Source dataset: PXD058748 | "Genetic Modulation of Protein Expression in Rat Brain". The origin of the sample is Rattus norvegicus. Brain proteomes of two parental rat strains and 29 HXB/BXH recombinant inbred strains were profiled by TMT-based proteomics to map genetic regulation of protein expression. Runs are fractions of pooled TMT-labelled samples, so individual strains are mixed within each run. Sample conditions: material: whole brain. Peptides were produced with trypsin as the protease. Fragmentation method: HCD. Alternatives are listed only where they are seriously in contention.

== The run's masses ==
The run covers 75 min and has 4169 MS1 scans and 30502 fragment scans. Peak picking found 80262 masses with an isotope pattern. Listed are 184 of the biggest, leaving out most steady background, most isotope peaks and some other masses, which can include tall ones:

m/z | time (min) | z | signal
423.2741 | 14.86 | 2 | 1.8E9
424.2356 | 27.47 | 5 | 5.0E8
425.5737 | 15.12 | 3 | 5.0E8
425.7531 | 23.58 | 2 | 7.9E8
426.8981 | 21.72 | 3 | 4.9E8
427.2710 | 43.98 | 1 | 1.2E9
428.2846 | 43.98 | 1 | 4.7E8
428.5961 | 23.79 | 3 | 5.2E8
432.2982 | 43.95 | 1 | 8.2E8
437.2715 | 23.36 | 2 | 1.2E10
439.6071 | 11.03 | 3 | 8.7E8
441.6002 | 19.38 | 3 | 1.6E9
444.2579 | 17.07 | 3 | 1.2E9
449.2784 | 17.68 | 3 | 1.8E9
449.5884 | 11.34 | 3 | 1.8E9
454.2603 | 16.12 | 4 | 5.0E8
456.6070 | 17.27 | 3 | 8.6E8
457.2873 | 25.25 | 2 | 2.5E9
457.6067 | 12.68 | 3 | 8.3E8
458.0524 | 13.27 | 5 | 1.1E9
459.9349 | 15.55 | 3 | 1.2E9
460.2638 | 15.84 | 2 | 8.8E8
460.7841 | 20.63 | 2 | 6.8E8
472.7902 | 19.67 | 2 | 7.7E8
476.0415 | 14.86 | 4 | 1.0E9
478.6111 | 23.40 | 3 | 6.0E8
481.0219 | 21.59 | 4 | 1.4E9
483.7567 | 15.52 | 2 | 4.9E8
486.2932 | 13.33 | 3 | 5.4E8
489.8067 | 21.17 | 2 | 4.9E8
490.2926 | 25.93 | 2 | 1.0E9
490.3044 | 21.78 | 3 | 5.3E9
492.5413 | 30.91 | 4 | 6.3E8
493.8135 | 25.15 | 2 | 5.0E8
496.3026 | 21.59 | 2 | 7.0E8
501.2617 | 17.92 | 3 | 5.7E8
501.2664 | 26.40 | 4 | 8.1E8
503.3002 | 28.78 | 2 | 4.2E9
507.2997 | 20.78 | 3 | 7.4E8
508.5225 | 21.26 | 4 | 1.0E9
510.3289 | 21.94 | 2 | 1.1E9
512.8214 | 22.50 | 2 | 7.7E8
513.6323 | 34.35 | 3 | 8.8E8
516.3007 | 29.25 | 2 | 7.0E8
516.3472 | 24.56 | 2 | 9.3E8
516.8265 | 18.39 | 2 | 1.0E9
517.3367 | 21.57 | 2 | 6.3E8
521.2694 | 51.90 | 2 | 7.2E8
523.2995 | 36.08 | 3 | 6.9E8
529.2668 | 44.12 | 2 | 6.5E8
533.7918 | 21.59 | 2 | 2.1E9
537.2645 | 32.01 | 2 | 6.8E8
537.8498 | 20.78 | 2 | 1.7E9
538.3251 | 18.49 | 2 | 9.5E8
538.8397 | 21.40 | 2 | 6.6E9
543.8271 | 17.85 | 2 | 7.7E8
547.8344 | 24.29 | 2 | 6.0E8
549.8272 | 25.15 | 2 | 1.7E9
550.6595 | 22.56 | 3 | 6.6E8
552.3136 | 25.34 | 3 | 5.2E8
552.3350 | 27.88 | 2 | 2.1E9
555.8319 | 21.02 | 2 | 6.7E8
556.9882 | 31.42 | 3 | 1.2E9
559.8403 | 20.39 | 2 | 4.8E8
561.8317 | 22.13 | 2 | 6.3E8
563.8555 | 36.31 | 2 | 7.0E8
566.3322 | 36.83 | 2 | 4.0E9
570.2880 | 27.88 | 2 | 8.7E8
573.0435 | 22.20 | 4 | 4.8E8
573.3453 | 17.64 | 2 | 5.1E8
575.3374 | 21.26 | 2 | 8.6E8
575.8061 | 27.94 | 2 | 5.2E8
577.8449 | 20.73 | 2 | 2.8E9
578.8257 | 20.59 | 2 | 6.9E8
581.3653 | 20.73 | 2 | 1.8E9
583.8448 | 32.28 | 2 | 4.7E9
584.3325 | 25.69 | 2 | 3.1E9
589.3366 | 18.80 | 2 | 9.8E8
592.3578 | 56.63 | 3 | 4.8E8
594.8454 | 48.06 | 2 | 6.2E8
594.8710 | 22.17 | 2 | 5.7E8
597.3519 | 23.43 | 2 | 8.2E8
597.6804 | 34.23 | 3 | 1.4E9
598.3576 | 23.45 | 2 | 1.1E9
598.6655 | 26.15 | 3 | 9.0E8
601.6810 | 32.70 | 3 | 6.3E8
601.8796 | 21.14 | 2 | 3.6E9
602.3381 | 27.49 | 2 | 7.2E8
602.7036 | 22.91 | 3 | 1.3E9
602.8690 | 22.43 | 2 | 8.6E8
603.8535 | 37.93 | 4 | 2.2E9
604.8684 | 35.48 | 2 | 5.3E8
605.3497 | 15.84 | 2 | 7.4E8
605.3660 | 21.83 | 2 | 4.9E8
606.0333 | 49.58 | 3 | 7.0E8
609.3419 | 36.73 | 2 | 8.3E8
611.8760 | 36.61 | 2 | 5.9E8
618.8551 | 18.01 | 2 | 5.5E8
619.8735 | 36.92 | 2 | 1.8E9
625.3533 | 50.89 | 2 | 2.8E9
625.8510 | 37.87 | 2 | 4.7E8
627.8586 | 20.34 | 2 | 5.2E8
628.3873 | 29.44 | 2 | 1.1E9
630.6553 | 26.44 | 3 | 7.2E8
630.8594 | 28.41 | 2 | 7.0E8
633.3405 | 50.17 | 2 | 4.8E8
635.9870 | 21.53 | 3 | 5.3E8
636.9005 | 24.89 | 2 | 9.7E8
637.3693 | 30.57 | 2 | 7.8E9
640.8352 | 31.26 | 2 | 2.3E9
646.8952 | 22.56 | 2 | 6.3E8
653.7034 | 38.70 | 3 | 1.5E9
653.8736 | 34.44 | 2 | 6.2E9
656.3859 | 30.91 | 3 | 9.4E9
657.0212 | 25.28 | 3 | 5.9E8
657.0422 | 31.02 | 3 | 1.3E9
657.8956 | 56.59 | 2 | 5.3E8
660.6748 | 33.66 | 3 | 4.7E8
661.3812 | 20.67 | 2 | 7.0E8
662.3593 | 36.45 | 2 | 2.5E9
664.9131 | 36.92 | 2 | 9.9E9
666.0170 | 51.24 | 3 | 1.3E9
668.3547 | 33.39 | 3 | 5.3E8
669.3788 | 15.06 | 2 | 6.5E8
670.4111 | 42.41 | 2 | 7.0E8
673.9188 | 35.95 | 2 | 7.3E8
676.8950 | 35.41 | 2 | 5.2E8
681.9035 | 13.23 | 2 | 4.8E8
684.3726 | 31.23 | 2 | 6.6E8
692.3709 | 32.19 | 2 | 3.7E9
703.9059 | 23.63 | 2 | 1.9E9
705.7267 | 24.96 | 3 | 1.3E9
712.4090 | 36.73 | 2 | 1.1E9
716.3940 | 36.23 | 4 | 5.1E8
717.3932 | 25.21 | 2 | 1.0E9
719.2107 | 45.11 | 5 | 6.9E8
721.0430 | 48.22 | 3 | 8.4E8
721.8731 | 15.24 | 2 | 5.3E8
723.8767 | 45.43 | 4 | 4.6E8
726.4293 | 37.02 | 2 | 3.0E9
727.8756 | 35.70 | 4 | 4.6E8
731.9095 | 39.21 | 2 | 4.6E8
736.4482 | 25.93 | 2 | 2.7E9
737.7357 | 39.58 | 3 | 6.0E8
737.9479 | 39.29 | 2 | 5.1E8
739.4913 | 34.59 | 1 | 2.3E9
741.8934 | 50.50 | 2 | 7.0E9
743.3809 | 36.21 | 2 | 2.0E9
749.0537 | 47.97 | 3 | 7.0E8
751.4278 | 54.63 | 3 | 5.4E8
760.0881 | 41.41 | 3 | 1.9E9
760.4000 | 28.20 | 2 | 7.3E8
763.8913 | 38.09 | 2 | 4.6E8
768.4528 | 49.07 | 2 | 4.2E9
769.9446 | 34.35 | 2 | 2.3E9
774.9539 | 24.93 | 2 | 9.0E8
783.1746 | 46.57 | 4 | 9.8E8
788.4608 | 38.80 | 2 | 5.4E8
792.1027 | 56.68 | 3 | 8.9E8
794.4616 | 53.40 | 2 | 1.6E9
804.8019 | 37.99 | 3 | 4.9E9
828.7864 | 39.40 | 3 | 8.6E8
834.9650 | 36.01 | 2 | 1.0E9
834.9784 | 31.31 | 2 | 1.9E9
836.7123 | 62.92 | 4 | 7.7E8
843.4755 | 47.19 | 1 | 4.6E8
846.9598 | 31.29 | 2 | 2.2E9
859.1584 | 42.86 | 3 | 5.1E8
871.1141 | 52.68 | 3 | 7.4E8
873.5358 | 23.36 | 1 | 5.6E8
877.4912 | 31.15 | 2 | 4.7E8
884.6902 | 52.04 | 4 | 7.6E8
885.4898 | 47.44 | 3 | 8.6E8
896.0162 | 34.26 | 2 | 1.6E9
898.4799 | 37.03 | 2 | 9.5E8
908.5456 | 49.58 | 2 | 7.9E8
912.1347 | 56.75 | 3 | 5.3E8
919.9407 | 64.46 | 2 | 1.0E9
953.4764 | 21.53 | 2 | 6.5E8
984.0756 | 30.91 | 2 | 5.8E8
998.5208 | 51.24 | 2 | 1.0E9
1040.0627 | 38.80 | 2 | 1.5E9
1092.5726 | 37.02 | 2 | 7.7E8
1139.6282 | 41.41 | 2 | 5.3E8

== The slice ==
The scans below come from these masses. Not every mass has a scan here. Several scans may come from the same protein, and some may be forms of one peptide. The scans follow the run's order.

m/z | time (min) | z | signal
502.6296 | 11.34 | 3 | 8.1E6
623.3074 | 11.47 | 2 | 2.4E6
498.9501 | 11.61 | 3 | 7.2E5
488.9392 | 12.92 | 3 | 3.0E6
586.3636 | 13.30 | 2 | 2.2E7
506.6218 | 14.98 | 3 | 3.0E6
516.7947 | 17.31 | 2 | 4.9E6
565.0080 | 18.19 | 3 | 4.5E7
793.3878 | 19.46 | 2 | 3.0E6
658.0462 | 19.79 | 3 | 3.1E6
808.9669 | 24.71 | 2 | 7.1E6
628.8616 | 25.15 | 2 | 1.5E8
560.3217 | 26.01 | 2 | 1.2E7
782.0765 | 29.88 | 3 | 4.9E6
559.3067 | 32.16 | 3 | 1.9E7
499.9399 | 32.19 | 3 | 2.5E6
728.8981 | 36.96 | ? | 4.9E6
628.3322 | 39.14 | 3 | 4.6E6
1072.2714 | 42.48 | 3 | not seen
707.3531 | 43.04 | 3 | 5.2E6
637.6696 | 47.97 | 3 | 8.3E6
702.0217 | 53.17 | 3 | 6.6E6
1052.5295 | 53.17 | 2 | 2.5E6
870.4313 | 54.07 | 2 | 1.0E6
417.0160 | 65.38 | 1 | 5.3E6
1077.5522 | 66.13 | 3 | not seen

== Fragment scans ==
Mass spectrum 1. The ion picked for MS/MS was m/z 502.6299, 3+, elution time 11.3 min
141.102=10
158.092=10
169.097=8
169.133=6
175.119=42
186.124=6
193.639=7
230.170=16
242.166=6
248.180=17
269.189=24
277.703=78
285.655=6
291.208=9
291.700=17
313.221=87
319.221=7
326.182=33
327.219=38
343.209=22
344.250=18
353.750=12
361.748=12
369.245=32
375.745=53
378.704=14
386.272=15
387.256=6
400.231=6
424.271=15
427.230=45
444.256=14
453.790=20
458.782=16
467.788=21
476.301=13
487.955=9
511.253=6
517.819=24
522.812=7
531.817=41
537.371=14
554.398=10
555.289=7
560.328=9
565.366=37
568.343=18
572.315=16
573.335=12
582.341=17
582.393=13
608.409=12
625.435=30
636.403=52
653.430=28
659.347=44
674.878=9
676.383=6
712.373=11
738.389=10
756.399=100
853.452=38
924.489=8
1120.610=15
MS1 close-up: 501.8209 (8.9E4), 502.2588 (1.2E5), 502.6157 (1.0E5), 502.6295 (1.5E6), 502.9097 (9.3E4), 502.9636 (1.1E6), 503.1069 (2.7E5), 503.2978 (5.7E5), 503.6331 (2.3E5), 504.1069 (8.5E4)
Putative IDs:
* [TMT6plex]-RPVAPPSQTPAR (prob. 99%)
Source protein: U5 small nuclear ribonucleoprotein TSSC4 (Tssc4, Q5XIB1)
Peak annotations:
756.399  y7
375.745  b5 2+
636.403  b4-NH3
427.230  y8 2+
659.347  y6
175.119  y1
531.817  b8 2+
853.452  y8
327.219  b4 2+
565.366  b3-NH3
326.182  y3-NH3
625.435  a4
653.430  b4
343.209  y3
467.788  b7 2+
582.341  b9 2+
291.700  b3 2+
572.315  y5
230.170  whole tag
458.782  b7-H2O 2+
424.271  b6 2+
1120.610  y11
386.272  b1
444.256  y4
378.704  y7 2+
582.393  b3
573.335  b9-H2O 2+
158.092  y1-NH3
738.389  y7-H2O
141.102  int AP-CO
554.398  a3
169.097  int AP
924.489  y9
193.639  b1 2+
555.289  y5-NH3
522.812  b8-H2O 2+
242.166  b2 2+
511.253  int PPSQT

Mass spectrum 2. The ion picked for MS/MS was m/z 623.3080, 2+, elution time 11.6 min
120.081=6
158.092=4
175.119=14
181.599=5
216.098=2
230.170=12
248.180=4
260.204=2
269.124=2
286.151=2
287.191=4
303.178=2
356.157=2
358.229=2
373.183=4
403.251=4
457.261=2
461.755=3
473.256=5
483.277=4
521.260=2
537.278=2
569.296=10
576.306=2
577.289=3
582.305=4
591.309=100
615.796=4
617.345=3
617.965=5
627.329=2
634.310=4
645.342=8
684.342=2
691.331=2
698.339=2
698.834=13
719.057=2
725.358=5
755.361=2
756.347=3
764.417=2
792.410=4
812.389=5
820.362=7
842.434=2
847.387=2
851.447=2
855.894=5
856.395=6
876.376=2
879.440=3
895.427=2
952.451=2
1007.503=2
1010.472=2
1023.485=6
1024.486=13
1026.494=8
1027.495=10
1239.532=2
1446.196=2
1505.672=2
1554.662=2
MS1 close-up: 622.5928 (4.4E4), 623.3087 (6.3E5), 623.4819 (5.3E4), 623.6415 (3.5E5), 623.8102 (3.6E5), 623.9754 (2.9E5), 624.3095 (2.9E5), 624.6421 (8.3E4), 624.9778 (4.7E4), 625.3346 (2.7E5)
Putative IDs:
* [TMT6plex]-GM[Oxidation]SSTFSQR (prob. 95%)
Source protein: U5 small nuclear ribonucleoprotein TSSC4 (Tssc4, Q5XIB1)
Peak annotations:
591.309  prec-CH4SO 2+
175.119  y1
230.170  whole tag
645.342  b5-CH4SO
120.081  imm. F
812.389  y7
725.358  y6
792.410  b6-CH4SO
158.092  y1-NH3
373.183  y3-NH3
287.191  b1
879.440  b7-CH4SO
457.261  b3-CH4SO
303.178  y2
895.427  y8-CH4SO
1007.503  b8-CH4SO
286.151  y2-NH3
521.260  b3
537.278  y4
691.331  b5-H2O

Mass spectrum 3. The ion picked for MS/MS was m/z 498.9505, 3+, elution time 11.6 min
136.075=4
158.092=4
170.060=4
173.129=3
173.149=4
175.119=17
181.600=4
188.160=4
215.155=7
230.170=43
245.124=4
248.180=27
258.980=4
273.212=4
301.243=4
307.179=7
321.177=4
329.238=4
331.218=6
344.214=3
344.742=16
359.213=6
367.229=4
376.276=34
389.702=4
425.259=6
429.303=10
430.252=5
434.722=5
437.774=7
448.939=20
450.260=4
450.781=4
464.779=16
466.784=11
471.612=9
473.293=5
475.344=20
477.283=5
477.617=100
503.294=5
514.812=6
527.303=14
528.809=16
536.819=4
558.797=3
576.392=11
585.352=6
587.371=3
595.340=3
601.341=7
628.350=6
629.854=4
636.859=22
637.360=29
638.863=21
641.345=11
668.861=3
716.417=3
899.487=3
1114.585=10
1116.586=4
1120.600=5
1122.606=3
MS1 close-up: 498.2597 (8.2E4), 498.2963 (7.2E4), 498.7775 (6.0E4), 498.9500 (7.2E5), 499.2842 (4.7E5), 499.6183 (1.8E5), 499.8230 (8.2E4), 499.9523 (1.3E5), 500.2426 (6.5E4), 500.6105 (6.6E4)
Putative IDs:
* [TMT6plex]-EK[TMT6plex]M[Oxidation]EQLSR (prob. 60%)
* anything else (prob. 40%)
Source protein: Ankyrin repeat and IBR domain-containing protein 1 (Ankib1, D4A731), if the peptide is right
Peak annotations:
477.617  prec-CH4SO 3+
230.170  whole tag
175.119  y1
359.213  b1
331.218  a1
1120.600  b5
503.294  y4
245.124  y2-NH3
158.092  y1-NH3

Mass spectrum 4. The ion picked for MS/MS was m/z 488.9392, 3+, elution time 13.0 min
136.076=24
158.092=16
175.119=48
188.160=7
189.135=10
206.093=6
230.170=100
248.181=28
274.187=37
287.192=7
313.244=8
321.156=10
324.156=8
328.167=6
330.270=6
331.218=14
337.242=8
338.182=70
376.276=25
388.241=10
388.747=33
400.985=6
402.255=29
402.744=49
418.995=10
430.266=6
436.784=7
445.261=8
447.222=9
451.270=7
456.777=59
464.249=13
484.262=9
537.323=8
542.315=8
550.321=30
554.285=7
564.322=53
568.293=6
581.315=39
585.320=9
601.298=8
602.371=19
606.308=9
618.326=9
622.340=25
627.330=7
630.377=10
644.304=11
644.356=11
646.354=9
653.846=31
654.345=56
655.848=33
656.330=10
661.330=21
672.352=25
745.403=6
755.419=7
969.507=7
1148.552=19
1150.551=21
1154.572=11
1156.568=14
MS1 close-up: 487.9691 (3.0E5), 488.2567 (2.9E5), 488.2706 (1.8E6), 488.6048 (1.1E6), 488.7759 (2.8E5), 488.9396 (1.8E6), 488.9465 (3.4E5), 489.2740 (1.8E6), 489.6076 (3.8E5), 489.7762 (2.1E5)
Putative IDs:
* [TMT6plex]-GC[Carbamidomethyl]K[TMT6plex]PPEYR (prob. 99%)
Source protein: Major facilitator superfamily domain-containing protein 6 (Mfsd6, A6INV8)
Peak annotations:
230.170  whole tag
338.182  y2
564.322  b6 2+
402.744  b3 2+
175.119  y1
136.076  imm. Y
661.330  y5
158.092  y1-NH3
644.304  y5-NH3
321.156  y2-NH3
447.222  b2
324.156  int PPE
451.270  b4 2+
287.192  b1

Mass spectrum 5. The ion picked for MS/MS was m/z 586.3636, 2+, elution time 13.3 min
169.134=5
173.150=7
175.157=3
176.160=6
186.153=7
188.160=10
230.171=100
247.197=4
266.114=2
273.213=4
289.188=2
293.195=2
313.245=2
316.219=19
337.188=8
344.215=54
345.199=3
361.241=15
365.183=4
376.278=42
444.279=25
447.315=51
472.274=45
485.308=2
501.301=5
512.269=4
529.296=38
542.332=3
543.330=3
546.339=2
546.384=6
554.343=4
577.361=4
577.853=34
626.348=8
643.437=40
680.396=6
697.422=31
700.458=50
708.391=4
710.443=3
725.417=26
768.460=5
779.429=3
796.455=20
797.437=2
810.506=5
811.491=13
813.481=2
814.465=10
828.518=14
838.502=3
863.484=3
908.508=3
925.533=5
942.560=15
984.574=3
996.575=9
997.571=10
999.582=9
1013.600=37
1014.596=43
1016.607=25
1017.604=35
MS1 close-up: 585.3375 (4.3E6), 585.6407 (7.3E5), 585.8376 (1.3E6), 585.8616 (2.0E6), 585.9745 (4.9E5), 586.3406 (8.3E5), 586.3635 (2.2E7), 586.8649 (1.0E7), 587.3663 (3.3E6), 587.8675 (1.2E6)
Putative IDs:
* [TMT6plex]-NQGPVAK[TMT6plex] (prob. 99%)
Source protein: Microtubule-associated protein 6 (Map6, Q63560)
Peak annotations:
230.171  whole tag
344.215  b1
447.315  y2
700.458  y5
472.274  b2
376.278  y1
643.437  y4
529.296  b3
577.853  prec-NH3 2+
697.422  a5
725.417  b5
444.279  a2
796.455  b6
316.219  a1
828.518  y6
811.491  y6-NH3
626.348  b4
546.384  y3
768.460  a6
501.301  a3
708.391  b5-NH3
577.361  prec-H2O 2+
512.269  b3-NH3
779.429  b6-NH3

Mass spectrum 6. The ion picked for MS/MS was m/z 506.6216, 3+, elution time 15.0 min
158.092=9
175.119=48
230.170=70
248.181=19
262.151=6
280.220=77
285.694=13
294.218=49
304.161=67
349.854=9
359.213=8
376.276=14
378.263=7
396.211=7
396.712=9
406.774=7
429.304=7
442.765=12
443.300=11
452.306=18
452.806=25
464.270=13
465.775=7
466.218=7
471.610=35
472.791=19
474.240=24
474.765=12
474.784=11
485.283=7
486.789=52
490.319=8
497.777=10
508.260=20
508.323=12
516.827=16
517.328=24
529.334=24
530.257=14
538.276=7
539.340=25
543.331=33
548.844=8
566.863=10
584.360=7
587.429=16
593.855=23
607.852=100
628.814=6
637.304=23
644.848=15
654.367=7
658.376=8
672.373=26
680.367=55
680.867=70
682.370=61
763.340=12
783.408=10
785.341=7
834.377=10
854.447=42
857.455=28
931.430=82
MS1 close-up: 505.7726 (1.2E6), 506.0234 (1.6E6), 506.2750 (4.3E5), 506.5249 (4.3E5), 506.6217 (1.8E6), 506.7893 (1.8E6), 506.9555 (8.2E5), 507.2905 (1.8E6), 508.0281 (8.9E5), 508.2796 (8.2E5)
Putative IDs:
* [TMT6plex]-K[TMT6plex]PAGC[Carbamidomethyl]LEER (prob. 99%)
Source protein: Serine/threonine-protein kinase WNK3 (Wnk3, A0A1W2Q671)
Peak annotations:
607.852  b7 2+
931.430  y8
230.170  whole tag
304.161  y2
486.789  b5 2+
294.218  b1 2+
175.119  y1
543.331  b6 2+
672.373  b8 2+
587.429  b1
763.340  y6
834.377  y7
158.092  y1-NH3
406.774  b4 2+
378.263  b3 2+
466.218  y8 2+

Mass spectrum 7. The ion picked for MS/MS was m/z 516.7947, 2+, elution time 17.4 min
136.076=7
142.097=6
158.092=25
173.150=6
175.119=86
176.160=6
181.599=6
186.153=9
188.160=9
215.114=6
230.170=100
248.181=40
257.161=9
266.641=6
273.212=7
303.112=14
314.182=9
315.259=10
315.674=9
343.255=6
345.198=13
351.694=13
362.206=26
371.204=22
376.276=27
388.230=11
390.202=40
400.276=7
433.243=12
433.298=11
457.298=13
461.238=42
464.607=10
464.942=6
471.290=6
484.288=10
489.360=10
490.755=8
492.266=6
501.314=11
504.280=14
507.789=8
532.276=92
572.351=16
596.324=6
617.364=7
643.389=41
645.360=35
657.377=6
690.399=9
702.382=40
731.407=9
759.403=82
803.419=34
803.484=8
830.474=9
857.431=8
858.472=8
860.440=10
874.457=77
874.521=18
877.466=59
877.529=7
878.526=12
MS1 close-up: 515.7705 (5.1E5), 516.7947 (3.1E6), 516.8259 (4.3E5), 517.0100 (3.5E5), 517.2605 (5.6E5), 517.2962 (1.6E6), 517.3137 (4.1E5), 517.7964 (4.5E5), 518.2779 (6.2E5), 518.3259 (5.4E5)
Putative IDs:
* [TMT6plex]-C[Carbamidomethyl]AALGGVR (prob. 99%)
Source protein: Tankyrase 1 binding protein 1 (Tnks1bp1, D3ZF26)
Peak annotations:
230.170  whole tag
532.276  b3
175.119  y1
759.403  b6
461.238  b2
643.389  y7
390.202  b1
702.382  b5
645.360  b4
362.206  a1
158.092  y1-NH3
371.204  y4-NH3
572.351  y6
504.280  a3
433.243  a2
501.314  y5
388.230  y4
484.288  y5-NH3
314.182  y3-NH3
257.161  y2-NH3
830.474  a7
731.407  a6
507.789  prec-H2O 2+
858.472  b7
617.364  a4

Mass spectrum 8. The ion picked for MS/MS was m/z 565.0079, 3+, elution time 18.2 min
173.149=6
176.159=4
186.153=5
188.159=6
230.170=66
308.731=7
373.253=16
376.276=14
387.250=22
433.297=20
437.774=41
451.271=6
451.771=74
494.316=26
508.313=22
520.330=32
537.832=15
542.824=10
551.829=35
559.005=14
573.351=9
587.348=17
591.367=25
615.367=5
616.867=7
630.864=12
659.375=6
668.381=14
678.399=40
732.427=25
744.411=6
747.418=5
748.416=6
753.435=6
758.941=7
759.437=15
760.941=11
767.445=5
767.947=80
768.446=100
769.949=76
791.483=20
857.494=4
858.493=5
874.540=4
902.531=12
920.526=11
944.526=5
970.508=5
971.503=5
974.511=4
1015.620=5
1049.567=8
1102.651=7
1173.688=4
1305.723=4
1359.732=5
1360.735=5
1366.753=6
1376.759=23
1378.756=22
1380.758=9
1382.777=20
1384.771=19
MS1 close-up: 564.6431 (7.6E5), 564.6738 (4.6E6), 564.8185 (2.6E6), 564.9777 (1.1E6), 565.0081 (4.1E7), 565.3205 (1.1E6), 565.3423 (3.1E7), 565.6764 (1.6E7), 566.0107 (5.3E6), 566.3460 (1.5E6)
Putative IDs:
* [TMT6plex]-GK[TMT6plex]EELSASGK[TMT6plex] (prob. 99%)
Source protein: Apoptosis-inducing factor 3 (Aifm3, A0A8I6A793)
Peak annotations:
451.771  b4 2+
230.170  whole tag
678.399  y5
551.829  b6 2+
520.330  y3
591.367  y4
508.313  b5 2+
387.250  b3 2+
433.297  y2
791.483  y6
587.348  b7 2+
376.276  y1
559.005  prec-H2O 3+
630.864  b8 2+
902.531  b4
920.526  y7
542.824  b6-H2O 2+
573.351  y4-H2O
1049.567  y8
1102.651  b6
659.375  b9 2+
1015.620  b5
874.540  a4
1173.688  b7

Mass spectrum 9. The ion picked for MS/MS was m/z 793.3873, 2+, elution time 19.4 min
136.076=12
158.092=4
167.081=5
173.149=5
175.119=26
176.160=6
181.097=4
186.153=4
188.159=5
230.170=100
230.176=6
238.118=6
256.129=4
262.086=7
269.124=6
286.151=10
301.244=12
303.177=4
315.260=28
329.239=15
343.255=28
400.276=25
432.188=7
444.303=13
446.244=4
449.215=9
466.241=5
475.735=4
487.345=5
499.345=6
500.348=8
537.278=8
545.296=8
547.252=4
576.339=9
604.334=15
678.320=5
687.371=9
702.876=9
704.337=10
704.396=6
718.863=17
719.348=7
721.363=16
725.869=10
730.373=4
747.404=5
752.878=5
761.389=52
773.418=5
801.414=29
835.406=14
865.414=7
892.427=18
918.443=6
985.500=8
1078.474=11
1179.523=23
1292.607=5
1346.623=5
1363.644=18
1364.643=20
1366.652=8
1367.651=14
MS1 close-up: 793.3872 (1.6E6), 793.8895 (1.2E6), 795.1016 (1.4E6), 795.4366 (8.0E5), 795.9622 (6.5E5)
Putative IDs:
* [TMT6plex]-ITC[Carbamidomethyl]M[Oxidation]NPSAYQR (prob. 99%)
Source protein: Versican core protein (Fragments) (Vcan, Q9ERB4)
Peak annotations:
230.170  whole tag
761.389  prec-CH4SO 2+
801.414  b5-CH4SO
343.255  b1
315.260  a1
175.119  y1
1179.523  y10-CH4SO
721.363  y6
604.334  b3
835.406  y7
444.303  b2
136.076  imm. Y
1078.474  y9-CH4SO
286.151  y2-NH3
704.337  y6-NH3
687.371  b4-CH4SO
576.339  a3
449.215  y3-NH3
537.278  y4
985.500  b7-CH4SO
865.414  b5
238.118  int PSA-H2O
918.443  y8-CH4SO
466.241  y3
158.092  y1-NH3
303.177  y2
256.129  int PSA
547.252  int PSAYQ

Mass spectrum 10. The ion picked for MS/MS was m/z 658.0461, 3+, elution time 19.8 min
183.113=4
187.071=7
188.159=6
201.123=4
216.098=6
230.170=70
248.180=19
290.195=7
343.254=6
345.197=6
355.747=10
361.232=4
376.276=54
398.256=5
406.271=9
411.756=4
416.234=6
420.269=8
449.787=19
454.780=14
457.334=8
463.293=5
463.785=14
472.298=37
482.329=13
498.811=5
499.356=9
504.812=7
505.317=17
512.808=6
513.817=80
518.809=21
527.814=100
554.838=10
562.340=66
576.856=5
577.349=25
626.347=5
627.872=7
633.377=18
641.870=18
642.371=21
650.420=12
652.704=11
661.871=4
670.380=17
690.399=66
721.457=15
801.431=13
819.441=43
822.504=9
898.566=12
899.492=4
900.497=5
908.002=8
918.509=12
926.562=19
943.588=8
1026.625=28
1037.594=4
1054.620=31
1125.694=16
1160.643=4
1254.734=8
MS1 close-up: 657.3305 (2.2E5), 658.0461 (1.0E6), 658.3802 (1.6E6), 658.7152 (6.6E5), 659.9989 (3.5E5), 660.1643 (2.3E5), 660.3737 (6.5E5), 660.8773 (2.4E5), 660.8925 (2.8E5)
Putative IDs:
* [TMT6plex]-LRPAATSQVEGAGEK[TMT6plex] (prob. 99%)
Source protein: Zinc finger protein 512 (Zfp512, A0A8I6A0X6)
Peak annotations:
527.814  b8 2+
230.170  whole tag
562.340  y3
690.399  y5
376.276  y1
819.441  y6
1054.620  b8
1026.625  a8
577.349  b9 2+
642.371  b10 2+ isotope
518.809  b8-H2O 2+
926.562  b7
633.377  y4
641.870  b10 2+
505.317  y2
670.380  b11 2+
721.457  b5-NH3
463.785  b7 2+
454.780  b7-H2O 2+
801.431  y6-H2O
482.329  b2-NH3
650.420  b4-NH3
918.509  y7
898.566  a7
499.356  b2
822.504  b6-NH3
420.269  b6 2+
187.071  int EG
290.195  b3-NH3 2+
216.098  int SQ
343.254  b1
900.497  y7-H2O
661.871  b11-NH3 2+
411.756  b6-NH3 2+
1037.594  b8-NH3
361.232  b5-NH3 2+

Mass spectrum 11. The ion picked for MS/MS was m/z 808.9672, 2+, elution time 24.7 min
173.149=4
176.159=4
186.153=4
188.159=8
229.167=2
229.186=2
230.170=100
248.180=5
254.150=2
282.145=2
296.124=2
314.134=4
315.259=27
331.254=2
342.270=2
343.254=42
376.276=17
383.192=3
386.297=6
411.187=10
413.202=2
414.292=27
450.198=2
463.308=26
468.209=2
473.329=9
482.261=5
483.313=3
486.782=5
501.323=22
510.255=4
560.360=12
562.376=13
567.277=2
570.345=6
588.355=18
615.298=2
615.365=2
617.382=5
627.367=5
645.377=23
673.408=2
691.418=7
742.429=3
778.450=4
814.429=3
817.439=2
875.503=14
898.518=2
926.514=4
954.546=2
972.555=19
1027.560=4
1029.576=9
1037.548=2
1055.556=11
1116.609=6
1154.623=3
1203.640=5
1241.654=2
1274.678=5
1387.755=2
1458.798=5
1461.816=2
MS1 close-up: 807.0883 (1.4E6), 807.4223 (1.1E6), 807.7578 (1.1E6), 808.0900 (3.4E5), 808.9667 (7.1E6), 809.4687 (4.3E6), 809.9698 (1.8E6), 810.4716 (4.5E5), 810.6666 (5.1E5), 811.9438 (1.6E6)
Putative IDs:
* [TMT6plex]-LASSGPPSEVSK[TMT6plex] (prob. 99%)
Source protein: Tankyrase 1 binding protein 1 (Tnks1bp1, D3ZF26)
Peak annotations:
230.170  whole tag
343.254  b1
315.259  a1
414.292  b2
463.308  y2
645.377  b5
501.323  b3
972.555  y7
588.355  b4
376.276  y1
875.503  y6
562.376  y3
560.360  a4
1055.556  b9
411.187  int PPSE
473.329  a3
1029.576  y8
691.418  y4
386.297  a2
570.345  b4-H2O
1116.609  y9
1274.678  y11
1203.640  y10
617.382  a5
486.782  y7 2+
627.367  b5-H2O
510.255  int PPSEV
778.450  y5
926.514  b8
1027.560  a9
314.134  int PSE
742.429  b6
1154.623  b10
483.313  b3-H2O
296.124  int PSE-H2O
282.145  int PPS
898.518  a8
954.546  y7-H2O
1037.548  b9-H2O
413.202  int PSEV
1241.654  b11
673.408  y4-H2O

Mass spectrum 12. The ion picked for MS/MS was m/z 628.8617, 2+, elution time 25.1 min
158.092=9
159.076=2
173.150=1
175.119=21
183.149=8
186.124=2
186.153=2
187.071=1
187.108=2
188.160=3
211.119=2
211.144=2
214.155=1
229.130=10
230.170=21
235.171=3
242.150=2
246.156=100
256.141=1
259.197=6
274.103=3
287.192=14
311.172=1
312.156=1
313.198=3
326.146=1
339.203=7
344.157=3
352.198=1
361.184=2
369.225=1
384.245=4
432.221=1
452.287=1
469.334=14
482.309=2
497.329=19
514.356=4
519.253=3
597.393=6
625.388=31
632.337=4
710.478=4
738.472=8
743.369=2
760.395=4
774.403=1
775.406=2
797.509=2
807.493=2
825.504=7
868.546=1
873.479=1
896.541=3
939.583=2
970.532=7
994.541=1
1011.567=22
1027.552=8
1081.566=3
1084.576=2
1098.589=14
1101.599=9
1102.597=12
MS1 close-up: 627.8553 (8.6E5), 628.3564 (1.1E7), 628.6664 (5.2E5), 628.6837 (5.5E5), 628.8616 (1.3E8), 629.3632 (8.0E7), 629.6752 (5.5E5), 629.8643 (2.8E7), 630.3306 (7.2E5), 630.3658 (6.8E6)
Putative IDs:
* [TMT6plex]-GPIQLSADAR (prob. 99%)
Source protein: Microtubule-associated protein 6 (Map6, Q63560)
Peak annotations:
246.156  y2
625.388  b4
1011.567  b8
175.119  y1
230.170  whole tag
497.329  b3
469.334  a3
287.192  b1
229.130  y2-NH3
158.092  y1-NH3
738.472  b5
183.149  int PI-CO
339.203  int PIQ
970.532  y9
825.504  b6
597.393  a4
259.197  a1
710.478  a5
632.337  y6
384.245  b2
760.395  y7
519.253  y5
896.541  b7
344.157  y3-NH3
274.103  int SAD
797.509  a6
159.076  int SA
807.493  b6-H2O
361.184  y3
211.144  int PI
242.150  int IQ
743.369  y7-NH3
873.479  y8
868.546  a7
452.287  int PIQL
214.155  int IQ-CO
994.541  b8-NH3
432.221  y4
187.071  int AD

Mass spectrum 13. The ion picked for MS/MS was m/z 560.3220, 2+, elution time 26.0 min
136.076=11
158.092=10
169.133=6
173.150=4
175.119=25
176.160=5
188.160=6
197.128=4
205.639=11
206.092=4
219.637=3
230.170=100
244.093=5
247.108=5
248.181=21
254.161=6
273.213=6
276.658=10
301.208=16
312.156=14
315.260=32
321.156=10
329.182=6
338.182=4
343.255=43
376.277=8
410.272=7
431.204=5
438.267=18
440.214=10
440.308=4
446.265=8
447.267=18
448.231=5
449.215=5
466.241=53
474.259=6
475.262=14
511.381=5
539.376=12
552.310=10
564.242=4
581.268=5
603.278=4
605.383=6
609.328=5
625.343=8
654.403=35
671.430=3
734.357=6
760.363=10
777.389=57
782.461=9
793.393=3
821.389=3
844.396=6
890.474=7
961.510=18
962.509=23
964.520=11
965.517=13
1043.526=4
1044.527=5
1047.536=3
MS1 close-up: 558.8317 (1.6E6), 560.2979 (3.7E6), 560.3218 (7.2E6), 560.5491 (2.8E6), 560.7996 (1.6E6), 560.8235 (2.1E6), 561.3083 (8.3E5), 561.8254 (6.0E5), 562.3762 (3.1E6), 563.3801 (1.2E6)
Putative IDs:
* [TMT6plex]-LPVDQYR (prob. 99%)
Source protein: Triple QxxK/R motif-containing protein (Triqk, Q5EB66)
Peak annotations:
230.170  whole tag
777.389  y6
466.241  y3
343.255  b1
654.403  b4
315.260  a1
175.119  y1
312.156  int PVD
539.376  b3
136.076  imm. Y
158.092  y1-NH3
760.363  y6-NH3
321.156  y2-NH3
440.214  int PVDQ
782.461  b5
169.133  int PV-CO
244.093  int DQ
448.231  y3-H2O
449.215  y3-NH3
581.268  y4
511.381  a3
440.308  b2
197.128  int PV
338.182  y2
564.242  y4-NH3
603.278  int PVDQY

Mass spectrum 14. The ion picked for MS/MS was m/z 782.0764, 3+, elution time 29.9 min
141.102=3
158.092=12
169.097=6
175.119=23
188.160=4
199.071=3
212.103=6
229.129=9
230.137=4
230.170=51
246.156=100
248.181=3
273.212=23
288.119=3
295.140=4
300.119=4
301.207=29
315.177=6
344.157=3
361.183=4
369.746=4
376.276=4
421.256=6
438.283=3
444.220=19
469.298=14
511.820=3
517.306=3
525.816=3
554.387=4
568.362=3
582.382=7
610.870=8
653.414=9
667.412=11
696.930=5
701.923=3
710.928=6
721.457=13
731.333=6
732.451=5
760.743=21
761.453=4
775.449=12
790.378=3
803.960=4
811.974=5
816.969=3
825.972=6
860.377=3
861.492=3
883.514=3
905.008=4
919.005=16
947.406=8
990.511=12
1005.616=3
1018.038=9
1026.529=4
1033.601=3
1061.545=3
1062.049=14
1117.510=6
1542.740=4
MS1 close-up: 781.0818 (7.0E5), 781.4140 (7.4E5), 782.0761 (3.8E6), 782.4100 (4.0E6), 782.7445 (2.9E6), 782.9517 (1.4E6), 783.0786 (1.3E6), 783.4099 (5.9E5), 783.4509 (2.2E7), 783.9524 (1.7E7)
Putative IDs:
* [TMT6plex]-APAIRPGGTLGLSETADM[Oxidation]DAR (prob. 99%)
Source protein: Tankyrase 1 binding protein 1 (Tnks1bp1, D3ZF26)
Peak annotations:
246.156  y2
230.170  whole tag
301.207  b1
273.212  a1
175.119  y1
760.743  prec-CH4SO 3+
444.220  y4-CH4SO
919.005  b17 2+
469.298  b3
721.457  b5-NH3
775.449  b14 2+
158.092  y1-NH3
667.412  b12 2+
229.129  y2-NH3
610.870  b11 2+
947.406  y9-CH4SO
582.382  b4
710.928  b13 2+
169.097  int PA
825.972  b15 2+
1117.510  y11-CH4SO
212.103  int PGG
731.333  y7-CH4SO
361.183  y3
369.746  b5 2+
554.387  a4
1542.740  y16-CH4SO
816.969  b15-H2O 2+
438.283  int PAIR
1033.601  b9-NH3
861.492  b16 2+
517.306  b9-NH3 2+
141.102  int PA-CO
701.923  b13-H2O 2+
525.816  b9 2+
344.157  y3-NH3
860.377  y8-CH4SO
288.119  int TAD

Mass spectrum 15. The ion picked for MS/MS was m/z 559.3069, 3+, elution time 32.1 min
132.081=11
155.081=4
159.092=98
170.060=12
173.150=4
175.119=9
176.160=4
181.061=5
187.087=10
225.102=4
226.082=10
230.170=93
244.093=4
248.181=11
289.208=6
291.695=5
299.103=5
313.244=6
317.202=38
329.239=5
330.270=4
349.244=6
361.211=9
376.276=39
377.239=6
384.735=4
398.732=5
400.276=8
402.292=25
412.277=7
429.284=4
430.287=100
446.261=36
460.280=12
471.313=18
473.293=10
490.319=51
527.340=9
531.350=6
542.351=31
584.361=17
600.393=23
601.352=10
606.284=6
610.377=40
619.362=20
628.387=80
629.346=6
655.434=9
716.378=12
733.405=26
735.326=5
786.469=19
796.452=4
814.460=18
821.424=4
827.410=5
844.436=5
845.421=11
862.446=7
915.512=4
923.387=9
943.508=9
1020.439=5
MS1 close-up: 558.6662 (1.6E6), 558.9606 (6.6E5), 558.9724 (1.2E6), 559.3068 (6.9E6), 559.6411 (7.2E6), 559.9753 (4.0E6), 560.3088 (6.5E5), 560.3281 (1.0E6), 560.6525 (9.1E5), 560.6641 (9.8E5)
Putative IDs:
* [TMT6plex]-SLPTWENENK[TMT6plex] (prob. 99%)
Source protein: Cellular retinoic acid-binding protein 1 (Crabp1, P62966)
Peak annotations:
430.287  b2
159.092  imm. W
230.170  whole tag
628.387  b4
490.319  y2
610.377  b4-H2O
376.276  y1
317.202  b1
733.405  y4
402.292  a2
600.393  a4
619.362  y3
786.469  a5
814.460  b5
716.378  y4-NH3
845.421  y5-NH3
601.352  y3-H2O
473.293  y2-NH3
226.082  int EN-H2O
527.340  b3
943.508  b6
412.277  b2-H2O
862.446  y5
289.208  a1
844.436  y5-H2O
244.093  int EN
796.452  b5-H2O
915.512  a6

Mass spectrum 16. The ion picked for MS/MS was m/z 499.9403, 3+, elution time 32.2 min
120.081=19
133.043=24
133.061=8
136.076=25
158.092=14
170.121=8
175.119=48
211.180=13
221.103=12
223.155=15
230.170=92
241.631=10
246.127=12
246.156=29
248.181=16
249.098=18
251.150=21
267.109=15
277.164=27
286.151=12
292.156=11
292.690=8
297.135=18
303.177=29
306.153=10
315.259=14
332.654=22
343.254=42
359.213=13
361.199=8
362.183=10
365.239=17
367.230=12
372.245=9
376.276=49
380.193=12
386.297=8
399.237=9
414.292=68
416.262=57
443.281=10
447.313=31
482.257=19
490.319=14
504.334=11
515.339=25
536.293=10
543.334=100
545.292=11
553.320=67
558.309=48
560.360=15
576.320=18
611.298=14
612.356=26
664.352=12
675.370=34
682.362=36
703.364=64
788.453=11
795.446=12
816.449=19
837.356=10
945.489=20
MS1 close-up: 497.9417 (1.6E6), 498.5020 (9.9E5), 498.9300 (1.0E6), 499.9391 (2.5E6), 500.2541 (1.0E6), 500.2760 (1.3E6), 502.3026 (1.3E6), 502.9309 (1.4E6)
Putative IDs:
* [TMT6plex]-LAEC[Carbamidomethyl]LEHLQR (prob. 99%)
Source protein: Calmodulin-binding transcription activator 1 (Camta1, A0A8I6G9L6)
Peak annotations:
543.334  b3
230.170  whole tag
414.292  b2
553.320  y4
703.364  b4
416.262  y3
175.119  y1
343.254  b1
682.362  y5
675.370  a4
303.177  y2
277.164  y4 2+
515.339  a3
133.043  imm. C(cam)
251.150  int HL
945.489  b6
816.449  b5
249.098  int EH-H2O
267.109  int EH
223.155  int HL-CO
315.259  a1
158.092  y1-NH3
664.352  y5-H2O
795.446  y6
286.151  y2-NH3
380.193  int LEH
788.453  a5
536.293  y4-NH3
362.183  int LEH-H2O
399.237  y3-NH3
386.297  a2

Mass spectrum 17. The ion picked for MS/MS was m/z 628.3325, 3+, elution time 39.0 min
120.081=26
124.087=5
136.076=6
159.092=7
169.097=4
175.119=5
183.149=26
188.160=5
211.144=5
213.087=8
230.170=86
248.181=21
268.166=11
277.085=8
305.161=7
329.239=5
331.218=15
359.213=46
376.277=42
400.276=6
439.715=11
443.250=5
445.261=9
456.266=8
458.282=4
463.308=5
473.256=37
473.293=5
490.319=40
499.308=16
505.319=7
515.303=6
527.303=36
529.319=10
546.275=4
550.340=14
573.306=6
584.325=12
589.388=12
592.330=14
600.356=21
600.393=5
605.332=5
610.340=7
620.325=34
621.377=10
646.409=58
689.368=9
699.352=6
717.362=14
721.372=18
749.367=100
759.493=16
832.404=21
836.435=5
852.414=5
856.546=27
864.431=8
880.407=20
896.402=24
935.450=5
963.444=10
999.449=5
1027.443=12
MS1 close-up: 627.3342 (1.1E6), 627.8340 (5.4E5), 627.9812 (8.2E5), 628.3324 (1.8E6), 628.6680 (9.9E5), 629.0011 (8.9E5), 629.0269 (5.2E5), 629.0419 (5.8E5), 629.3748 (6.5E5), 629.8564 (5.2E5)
Putative IDs:
* [TMT6plex]-GGEFEMM[Oxidation]PLGVNK[TMT6plex] (prob. 50%)
* [TMT6plex]-GGEFEM[Oxidation]MPLGVNK[TMT6plex] (prob. 50%)
These differ only in where the modification sits.
Source protein: Murinoglobulin-1 (Mug1, Q03626)
Peak annotations (top candidate):
749.367  b5
230.170  whole tag
646.409  y4
376.277  y1
490.319  y2
473.256  b3
620.325  b4
856.546  y6
183.149  int PL-CO
120.081  imm. F
880.407  b6
721.372  a5
759.493  y5
592.330  a4
589.388  y3
1027.443  b7
268.166  int PLG
963.444  b7-CH4SO
445.261  a3
211.144  int PL
473.293  y2-NH3
852.414  a6
999.449  a7

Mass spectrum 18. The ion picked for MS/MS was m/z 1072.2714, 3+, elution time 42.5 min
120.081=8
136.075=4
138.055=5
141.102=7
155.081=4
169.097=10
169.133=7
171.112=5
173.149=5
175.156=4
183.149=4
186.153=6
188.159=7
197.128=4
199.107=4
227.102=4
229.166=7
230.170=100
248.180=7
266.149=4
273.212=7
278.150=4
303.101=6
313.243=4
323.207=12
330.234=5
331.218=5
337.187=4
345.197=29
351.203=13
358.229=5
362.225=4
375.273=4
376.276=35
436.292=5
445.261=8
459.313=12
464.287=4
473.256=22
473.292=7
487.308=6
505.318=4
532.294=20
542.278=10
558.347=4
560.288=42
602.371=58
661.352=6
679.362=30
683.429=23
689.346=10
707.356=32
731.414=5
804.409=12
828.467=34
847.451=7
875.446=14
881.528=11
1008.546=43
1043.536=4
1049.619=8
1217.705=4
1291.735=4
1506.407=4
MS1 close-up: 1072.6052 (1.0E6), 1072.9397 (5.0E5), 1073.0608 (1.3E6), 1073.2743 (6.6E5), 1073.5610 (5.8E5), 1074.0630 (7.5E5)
Putative IDs:
* [TMT6plex]-DQSFPAPAPTPLK[TMT6plex]DPGPVIPEPEK[TMT6plex] (prob. 99%)
Source protein: Microtubule-associated protein 6 (Map6, Q63560)
Peak annotations:
230.170  whole tag
602.371  y3
560.288  b3
376.276  y1
828.467  y5
707.356  b4
679.362  a4
345.197  b1
683.429  int PLK[TMT6plex]D
473.256  b2
532.294  a3
875.446  b6
351.203  int PGPV
804.409  b5
881.528  int PTPLK[TMT6plex]D
542.278  b3-H2O
169.097  int PA
689.346  b4-H2O
120.081  imm. F
445.261  a2
141.102  int PA-CO
169.133  int PV-CO
847.451  a6
473.292  int K[TMT6plex]D
487.308  y2-H2O
731.414  y4
171.112  int PT-CO
1043.536  b8
199.107  int PT
155.081  int PG
227.102  int PE
337.187  int PAPA
266.149  int PAP
197.128  int PV
505.318  y2
1291.735  y10
464.287  int PGPVI

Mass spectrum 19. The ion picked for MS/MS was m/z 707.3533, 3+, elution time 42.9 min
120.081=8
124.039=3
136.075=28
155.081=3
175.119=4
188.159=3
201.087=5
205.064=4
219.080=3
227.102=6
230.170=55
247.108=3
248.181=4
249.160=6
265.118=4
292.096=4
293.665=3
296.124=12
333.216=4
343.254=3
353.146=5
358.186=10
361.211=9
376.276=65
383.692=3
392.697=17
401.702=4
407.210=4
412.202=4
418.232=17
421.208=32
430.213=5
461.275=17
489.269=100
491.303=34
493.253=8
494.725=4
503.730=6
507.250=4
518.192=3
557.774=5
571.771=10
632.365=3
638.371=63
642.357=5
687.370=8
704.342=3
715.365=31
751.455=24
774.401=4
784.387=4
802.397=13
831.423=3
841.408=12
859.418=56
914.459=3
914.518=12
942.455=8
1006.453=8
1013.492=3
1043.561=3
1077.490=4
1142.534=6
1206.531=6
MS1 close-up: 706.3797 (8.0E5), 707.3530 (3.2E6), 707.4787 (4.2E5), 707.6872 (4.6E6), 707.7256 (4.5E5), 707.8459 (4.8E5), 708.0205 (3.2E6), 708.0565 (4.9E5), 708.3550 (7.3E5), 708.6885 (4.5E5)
Putative IDs:
* [TMT6plex]-MGAPESGM[Oxidation]AEYLFDK[TMT6plex] (prob. 99%)
Source protein: Ferritin heavy chain (Fth1, P19132)
Peak annotations:
489.269  b3
376.276  y1
638.371  y3
859.418  b7
230.170  whole tag
491.303  y2
715.365  b5
136.075  imm. Y
751.455  y4
461.275  a3
418.232  b2
802.397  b6
841.408  b7-H2O
914.518  y5
361.211  b1
687.370  a5
120.081  imm. F
942.455  b8-CH4SO
1006.453  b8
1206.531  b10
1142.534  b10-CH4SO
227.102  int PE
201.087  int AE
292.096  int SGM[Oxidation]
774.401  a6
784.387  b6-H2O
205.064  int GM[Oxidation]
1077.490  b9
333.216  a1
1013.492  b9-CH4SO
1043.561  y6
831.423  a7
219.080  int M[Oxidation]A
518.192  int PESGM[Oxidation]

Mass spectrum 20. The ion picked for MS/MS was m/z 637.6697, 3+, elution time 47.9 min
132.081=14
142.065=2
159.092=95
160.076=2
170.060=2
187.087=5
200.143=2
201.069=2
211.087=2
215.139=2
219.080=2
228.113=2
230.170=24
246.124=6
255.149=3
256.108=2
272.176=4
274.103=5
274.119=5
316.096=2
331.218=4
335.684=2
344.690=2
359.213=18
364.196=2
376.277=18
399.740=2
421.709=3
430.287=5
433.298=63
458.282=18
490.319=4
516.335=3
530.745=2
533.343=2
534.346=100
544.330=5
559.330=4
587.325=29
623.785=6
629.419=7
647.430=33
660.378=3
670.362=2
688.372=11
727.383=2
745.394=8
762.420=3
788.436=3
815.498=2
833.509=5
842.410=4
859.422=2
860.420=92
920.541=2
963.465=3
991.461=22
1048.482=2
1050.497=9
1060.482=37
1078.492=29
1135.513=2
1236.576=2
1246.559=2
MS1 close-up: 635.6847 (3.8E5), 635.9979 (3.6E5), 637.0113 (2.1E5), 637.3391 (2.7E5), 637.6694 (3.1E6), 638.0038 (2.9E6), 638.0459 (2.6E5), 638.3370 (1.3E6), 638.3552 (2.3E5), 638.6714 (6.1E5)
Putative IDs:
* [TMT6plex]-EVETGDMSWLTGK[TMT6plex] (prob. 99%)
Source protein: Apoptosis-inducing factor 3 (Aifm3, A0A8I6A793)
Peak annotations:
534.346  y3
159.092  imm. W
860.420  b6
433.298  y2
1060.482  b8-H2O
647.430  y4
587.325  b3
1078.492  b8
230.170  whole tag
991.461  b7
376.277  y1
359.213  b1
458.282  b2
688.372  b4
1050.497  a8
745.394  b5
629.419  y4-H2O
246.124  int SW-CO
430.287  a2
833.509  y5
274.119  int SW
274.103  int TGD
842.410  b6-H2O
331.218  a1
559.330  a3
963.465  a7
516.335  y3-H2O
660.378  a4
201.069  int MS-H2O
670.362  b4-H2O
219.080  int MS
727.383  b5-H2O
215.139  int LT
256.108  int SW-H2O
1246.559  b9-H2O
815.498  y5-H2O
920.541  y6

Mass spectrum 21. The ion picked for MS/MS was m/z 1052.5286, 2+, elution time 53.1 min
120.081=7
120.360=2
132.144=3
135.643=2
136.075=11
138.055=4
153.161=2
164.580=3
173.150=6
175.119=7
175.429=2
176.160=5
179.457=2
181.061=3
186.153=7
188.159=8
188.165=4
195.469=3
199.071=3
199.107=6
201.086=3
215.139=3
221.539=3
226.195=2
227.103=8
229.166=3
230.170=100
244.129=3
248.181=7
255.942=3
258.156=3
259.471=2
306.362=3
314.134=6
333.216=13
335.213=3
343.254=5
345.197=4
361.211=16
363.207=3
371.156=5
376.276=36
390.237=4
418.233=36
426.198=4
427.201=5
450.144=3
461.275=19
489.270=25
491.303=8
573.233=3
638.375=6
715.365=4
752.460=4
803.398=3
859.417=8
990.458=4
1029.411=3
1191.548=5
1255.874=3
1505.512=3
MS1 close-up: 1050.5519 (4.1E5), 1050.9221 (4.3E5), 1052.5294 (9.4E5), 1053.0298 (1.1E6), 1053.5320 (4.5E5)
Relative to scan 19, the neutral mass is about 16.00 Da lighter. Shared peaks include that scan's b1, b2, b3, b5, b7, y1, y2 and y3. Moved by the same mass: that scan's b8 to 990.458.
Putative IDs:
* [TMT6plex]-MGAPESGMAEYLFDK[TMT6plex] (prob. 99%)
Source protein: Ferritin heavy chain (Fth1, P19132)
Peak annotations:
230.170  whole tag
376.276  y1
418.233  b2
489.270  b3
461.275  a3
361.211  b1
333.216  a1
136.075  imm. Y
859.417  b7
491.303  y2
227.103  int PE
120.081  imm. F
314.134  int PES
638.375  y3
199.107  int PE-CO
371.156  int PESG
990.458  b8
390.237  a2
715.365  b5
573.233  int PESGMA
201.086  int AE

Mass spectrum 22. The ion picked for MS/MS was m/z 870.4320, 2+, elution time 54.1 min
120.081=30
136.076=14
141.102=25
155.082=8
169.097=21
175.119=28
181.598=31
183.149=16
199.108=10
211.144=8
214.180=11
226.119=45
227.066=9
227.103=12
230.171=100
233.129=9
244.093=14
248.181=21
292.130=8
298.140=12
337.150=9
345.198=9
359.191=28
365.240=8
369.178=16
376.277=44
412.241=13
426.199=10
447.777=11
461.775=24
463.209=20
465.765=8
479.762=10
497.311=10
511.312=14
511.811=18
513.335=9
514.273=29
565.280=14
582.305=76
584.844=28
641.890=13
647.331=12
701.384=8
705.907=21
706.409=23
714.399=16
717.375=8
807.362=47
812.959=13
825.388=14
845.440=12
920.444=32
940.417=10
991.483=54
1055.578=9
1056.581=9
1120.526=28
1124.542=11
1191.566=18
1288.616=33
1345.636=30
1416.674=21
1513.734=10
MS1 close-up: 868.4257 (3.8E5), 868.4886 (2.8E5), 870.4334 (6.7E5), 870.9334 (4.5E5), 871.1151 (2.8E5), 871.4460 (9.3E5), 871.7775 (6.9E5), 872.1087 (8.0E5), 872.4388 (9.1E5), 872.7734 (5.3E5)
Putative IDs:
* [Acetyl]-ALPAGPAEAIC[Carbamidomethyl]ALC[Carbamidomethyl]QR (prob. 99%)
Source protein: E3 ubiquitin-protein ligase RNF187 (Rnf187, D3Z8N2)
Peak annotations:
991.483  y8
807.362  y6
226.119  int PAG
1288.616  y11
920.444  y7
1345.636  y12
1120.526  y9
175.119  y1
1416.674  y13
463.209  y3
1191.566  y10
369.178  int PAEA
298.140  int PAE
647.331  y5
1513.734  y14

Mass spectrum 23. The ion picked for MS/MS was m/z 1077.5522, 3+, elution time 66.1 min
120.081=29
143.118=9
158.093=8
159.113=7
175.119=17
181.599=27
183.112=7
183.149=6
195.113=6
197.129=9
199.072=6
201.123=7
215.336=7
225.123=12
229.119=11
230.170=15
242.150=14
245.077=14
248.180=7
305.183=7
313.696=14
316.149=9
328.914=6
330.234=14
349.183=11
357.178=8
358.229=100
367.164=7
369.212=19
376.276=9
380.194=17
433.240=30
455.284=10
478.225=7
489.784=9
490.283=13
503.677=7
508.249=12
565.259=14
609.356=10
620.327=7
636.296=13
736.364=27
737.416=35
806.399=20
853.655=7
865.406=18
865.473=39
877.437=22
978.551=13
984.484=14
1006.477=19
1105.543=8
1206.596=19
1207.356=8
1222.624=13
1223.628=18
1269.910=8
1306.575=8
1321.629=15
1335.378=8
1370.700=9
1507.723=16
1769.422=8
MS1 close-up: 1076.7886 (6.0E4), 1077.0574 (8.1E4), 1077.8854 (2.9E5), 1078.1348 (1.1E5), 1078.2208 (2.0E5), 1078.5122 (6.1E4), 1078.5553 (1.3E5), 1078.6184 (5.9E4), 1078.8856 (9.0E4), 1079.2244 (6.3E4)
Putative IDs:
* [TMT6plex]-QPPGQQLDEFLQLSVDTVEAGLASESSR (prob. 99%)
Source protein: MMS19 nucleotide excision repair protein (Mms19, M0R6T4)
Peak annotations:
358.229  b1
865.473  b6
737.416  b5
120.081  imm. F
877.437  y9
806.399  y8
1206.596  y12
1006.477  y10
1223.628  b9 isotope
175.119  y1
380.194  int PPGQ
1507.723  y15
230.170  whole tag
1321.629  y13
245.077  int DE
330.234  a1
242.150  int QL
565.259  y5
1222.624  b9
636.296  y6
978.551  b7
508.249  int PPGQQ
229.119  int LD
349.183  y3
455.284  b2
609.356  b4
316.149  int VDT
158.093  y1-NH3
357.178  int QLD
1105.543  y11
201.123  int LS
183.112  int LS-H2O
478.225  y4
195.113  int PP

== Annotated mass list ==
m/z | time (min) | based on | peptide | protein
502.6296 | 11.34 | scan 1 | [TMT6plex]-RPVAPPSQTPAR | Tssc4
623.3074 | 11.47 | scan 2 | [TMT6plex]-GM[Oxidation]SSTFSQR | Tssc4
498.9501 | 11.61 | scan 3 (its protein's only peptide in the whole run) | [TMT6plex]-EK[TMT6plex]M[Oxidation]EQLSR (uncertain) | Ankib1, if the peptide is right (rests on one peptide)
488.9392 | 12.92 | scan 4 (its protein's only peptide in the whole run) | [TMT6plex]-GC[Carbamidomethyl]K[TMT6plex]PPEYR | Mfsd6 (rests on one peptide)
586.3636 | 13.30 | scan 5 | [TMT6plex]-NQGPVAK[TMT6plex] | Map6
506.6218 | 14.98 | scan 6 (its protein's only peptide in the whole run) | [TMT6plex]-K[TMT6plex]PAGC[Carbamidomethyl]LEER | Wnk3 (rests on one peptide)
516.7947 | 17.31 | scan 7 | [TMT6plex]-C[Carbamidomethyl]AALGGVR | Tnks1bp1
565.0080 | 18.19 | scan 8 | [TMT6plex]-GK[TMT6plex]EELSASGK[TMT6plex] | Aifm3
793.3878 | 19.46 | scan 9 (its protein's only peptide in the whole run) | [TMT6plex]-ITC[Carbamidomethyl]M[Oxidation]NPSAYQR | Vcan (rests on one peptide)
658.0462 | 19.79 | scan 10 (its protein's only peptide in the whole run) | [TMT6plex]-LRPAATSQVEGAGEK[TMT6plex] | Zfp512 (rests on one peptide)
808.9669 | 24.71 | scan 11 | [TMT6plex]-LASSGPPSEVSK[TMT6plex] | Tnks1bp1
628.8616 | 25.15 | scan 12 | [TMT6plex]-GPIQLSADAR | Map6
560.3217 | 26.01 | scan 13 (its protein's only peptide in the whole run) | [TMT6plex]-LPVDQYR | Triqk (rests on one peptide)
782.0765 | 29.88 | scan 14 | [TMT6plex]-APAIRPGGTLGLSETADM[Oxidation]DAR | Tnks1bp1
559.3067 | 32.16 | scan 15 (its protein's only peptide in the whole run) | [TMT6plex]-SLPTWENENK[TMT6plex] | Crabp1 (rests on one peptide)
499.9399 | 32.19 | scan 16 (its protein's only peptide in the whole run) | [TMT6plex]-LAEC[Carbamidomethyl]LEHLQR | Camta1 (rests on one peptide)
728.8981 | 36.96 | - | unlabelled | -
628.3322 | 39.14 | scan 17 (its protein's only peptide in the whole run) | [TMT6plex]-GGEFEMM[Oxidation]PLGVNK[TMT6plex] (site uncertain) | Mug1 (rests on one peptide)
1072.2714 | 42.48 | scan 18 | [TMT6plex]-DQSFPAPAPTPLK[TMT6plex]DPGPVIPEPEK[TMT6plex] | Map6
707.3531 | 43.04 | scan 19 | [TMT6plex]-MGAPESGM[Oxidation]AEYLFDK[TMT6plex] | Fth1
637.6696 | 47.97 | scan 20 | [TMT6plex]-EVETGDMSWLTGK[TMT6plex] | Aifm3
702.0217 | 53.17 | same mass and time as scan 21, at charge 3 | [TMT6plex]-MGAPESGMAEYLFDK[TMT6plex] | Fth1
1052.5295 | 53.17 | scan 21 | [TMT6plex]-MGAPESGMAEYLFDK[TMT6plex] | Fth1
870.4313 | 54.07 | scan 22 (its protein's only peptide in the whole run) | [Acetyl]-ALPAGPAEAIC[Carbamidomethyl]ALC[Carbamidomethyl]QR | Rnf187 (rests on one peptide)
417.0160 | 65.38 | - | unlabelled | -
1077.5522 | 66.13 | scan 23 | [TMT6plex]-QPPGQQLDEFLQLSVDTVEAGLASESSR | Mms19

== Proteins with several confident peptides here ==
- Scans 1 and 2: 2 peptides of U5 small nuclear ribonucleoprotein TSSC4 (Tssc4, Q5XIB1). These scans cover residues 81-89 and 121-132 of its 317 residues.
- Scans 5, 12 and 18: 3 peptides of Microtubule-associated protein 6 (Map6, Q63560). These scans cover residues 202-211, 624-630 and 756-779 of its 952 residues.
- Scans 7, 11 and 14: 3 peptides of Tankyrase 1 binding protein 1 (Tnks1bp1, D3ZF26). These scans cover residues 131-138, 252-263 and 1561-1581 of its 1705 residues.
- Scans 8 and 20: 2 peptides of Apoptosis-inducing factor 3 (Aifm3, A0A8I6A793). These scans cover residues 25-34 and 583-595 of its 597 residues.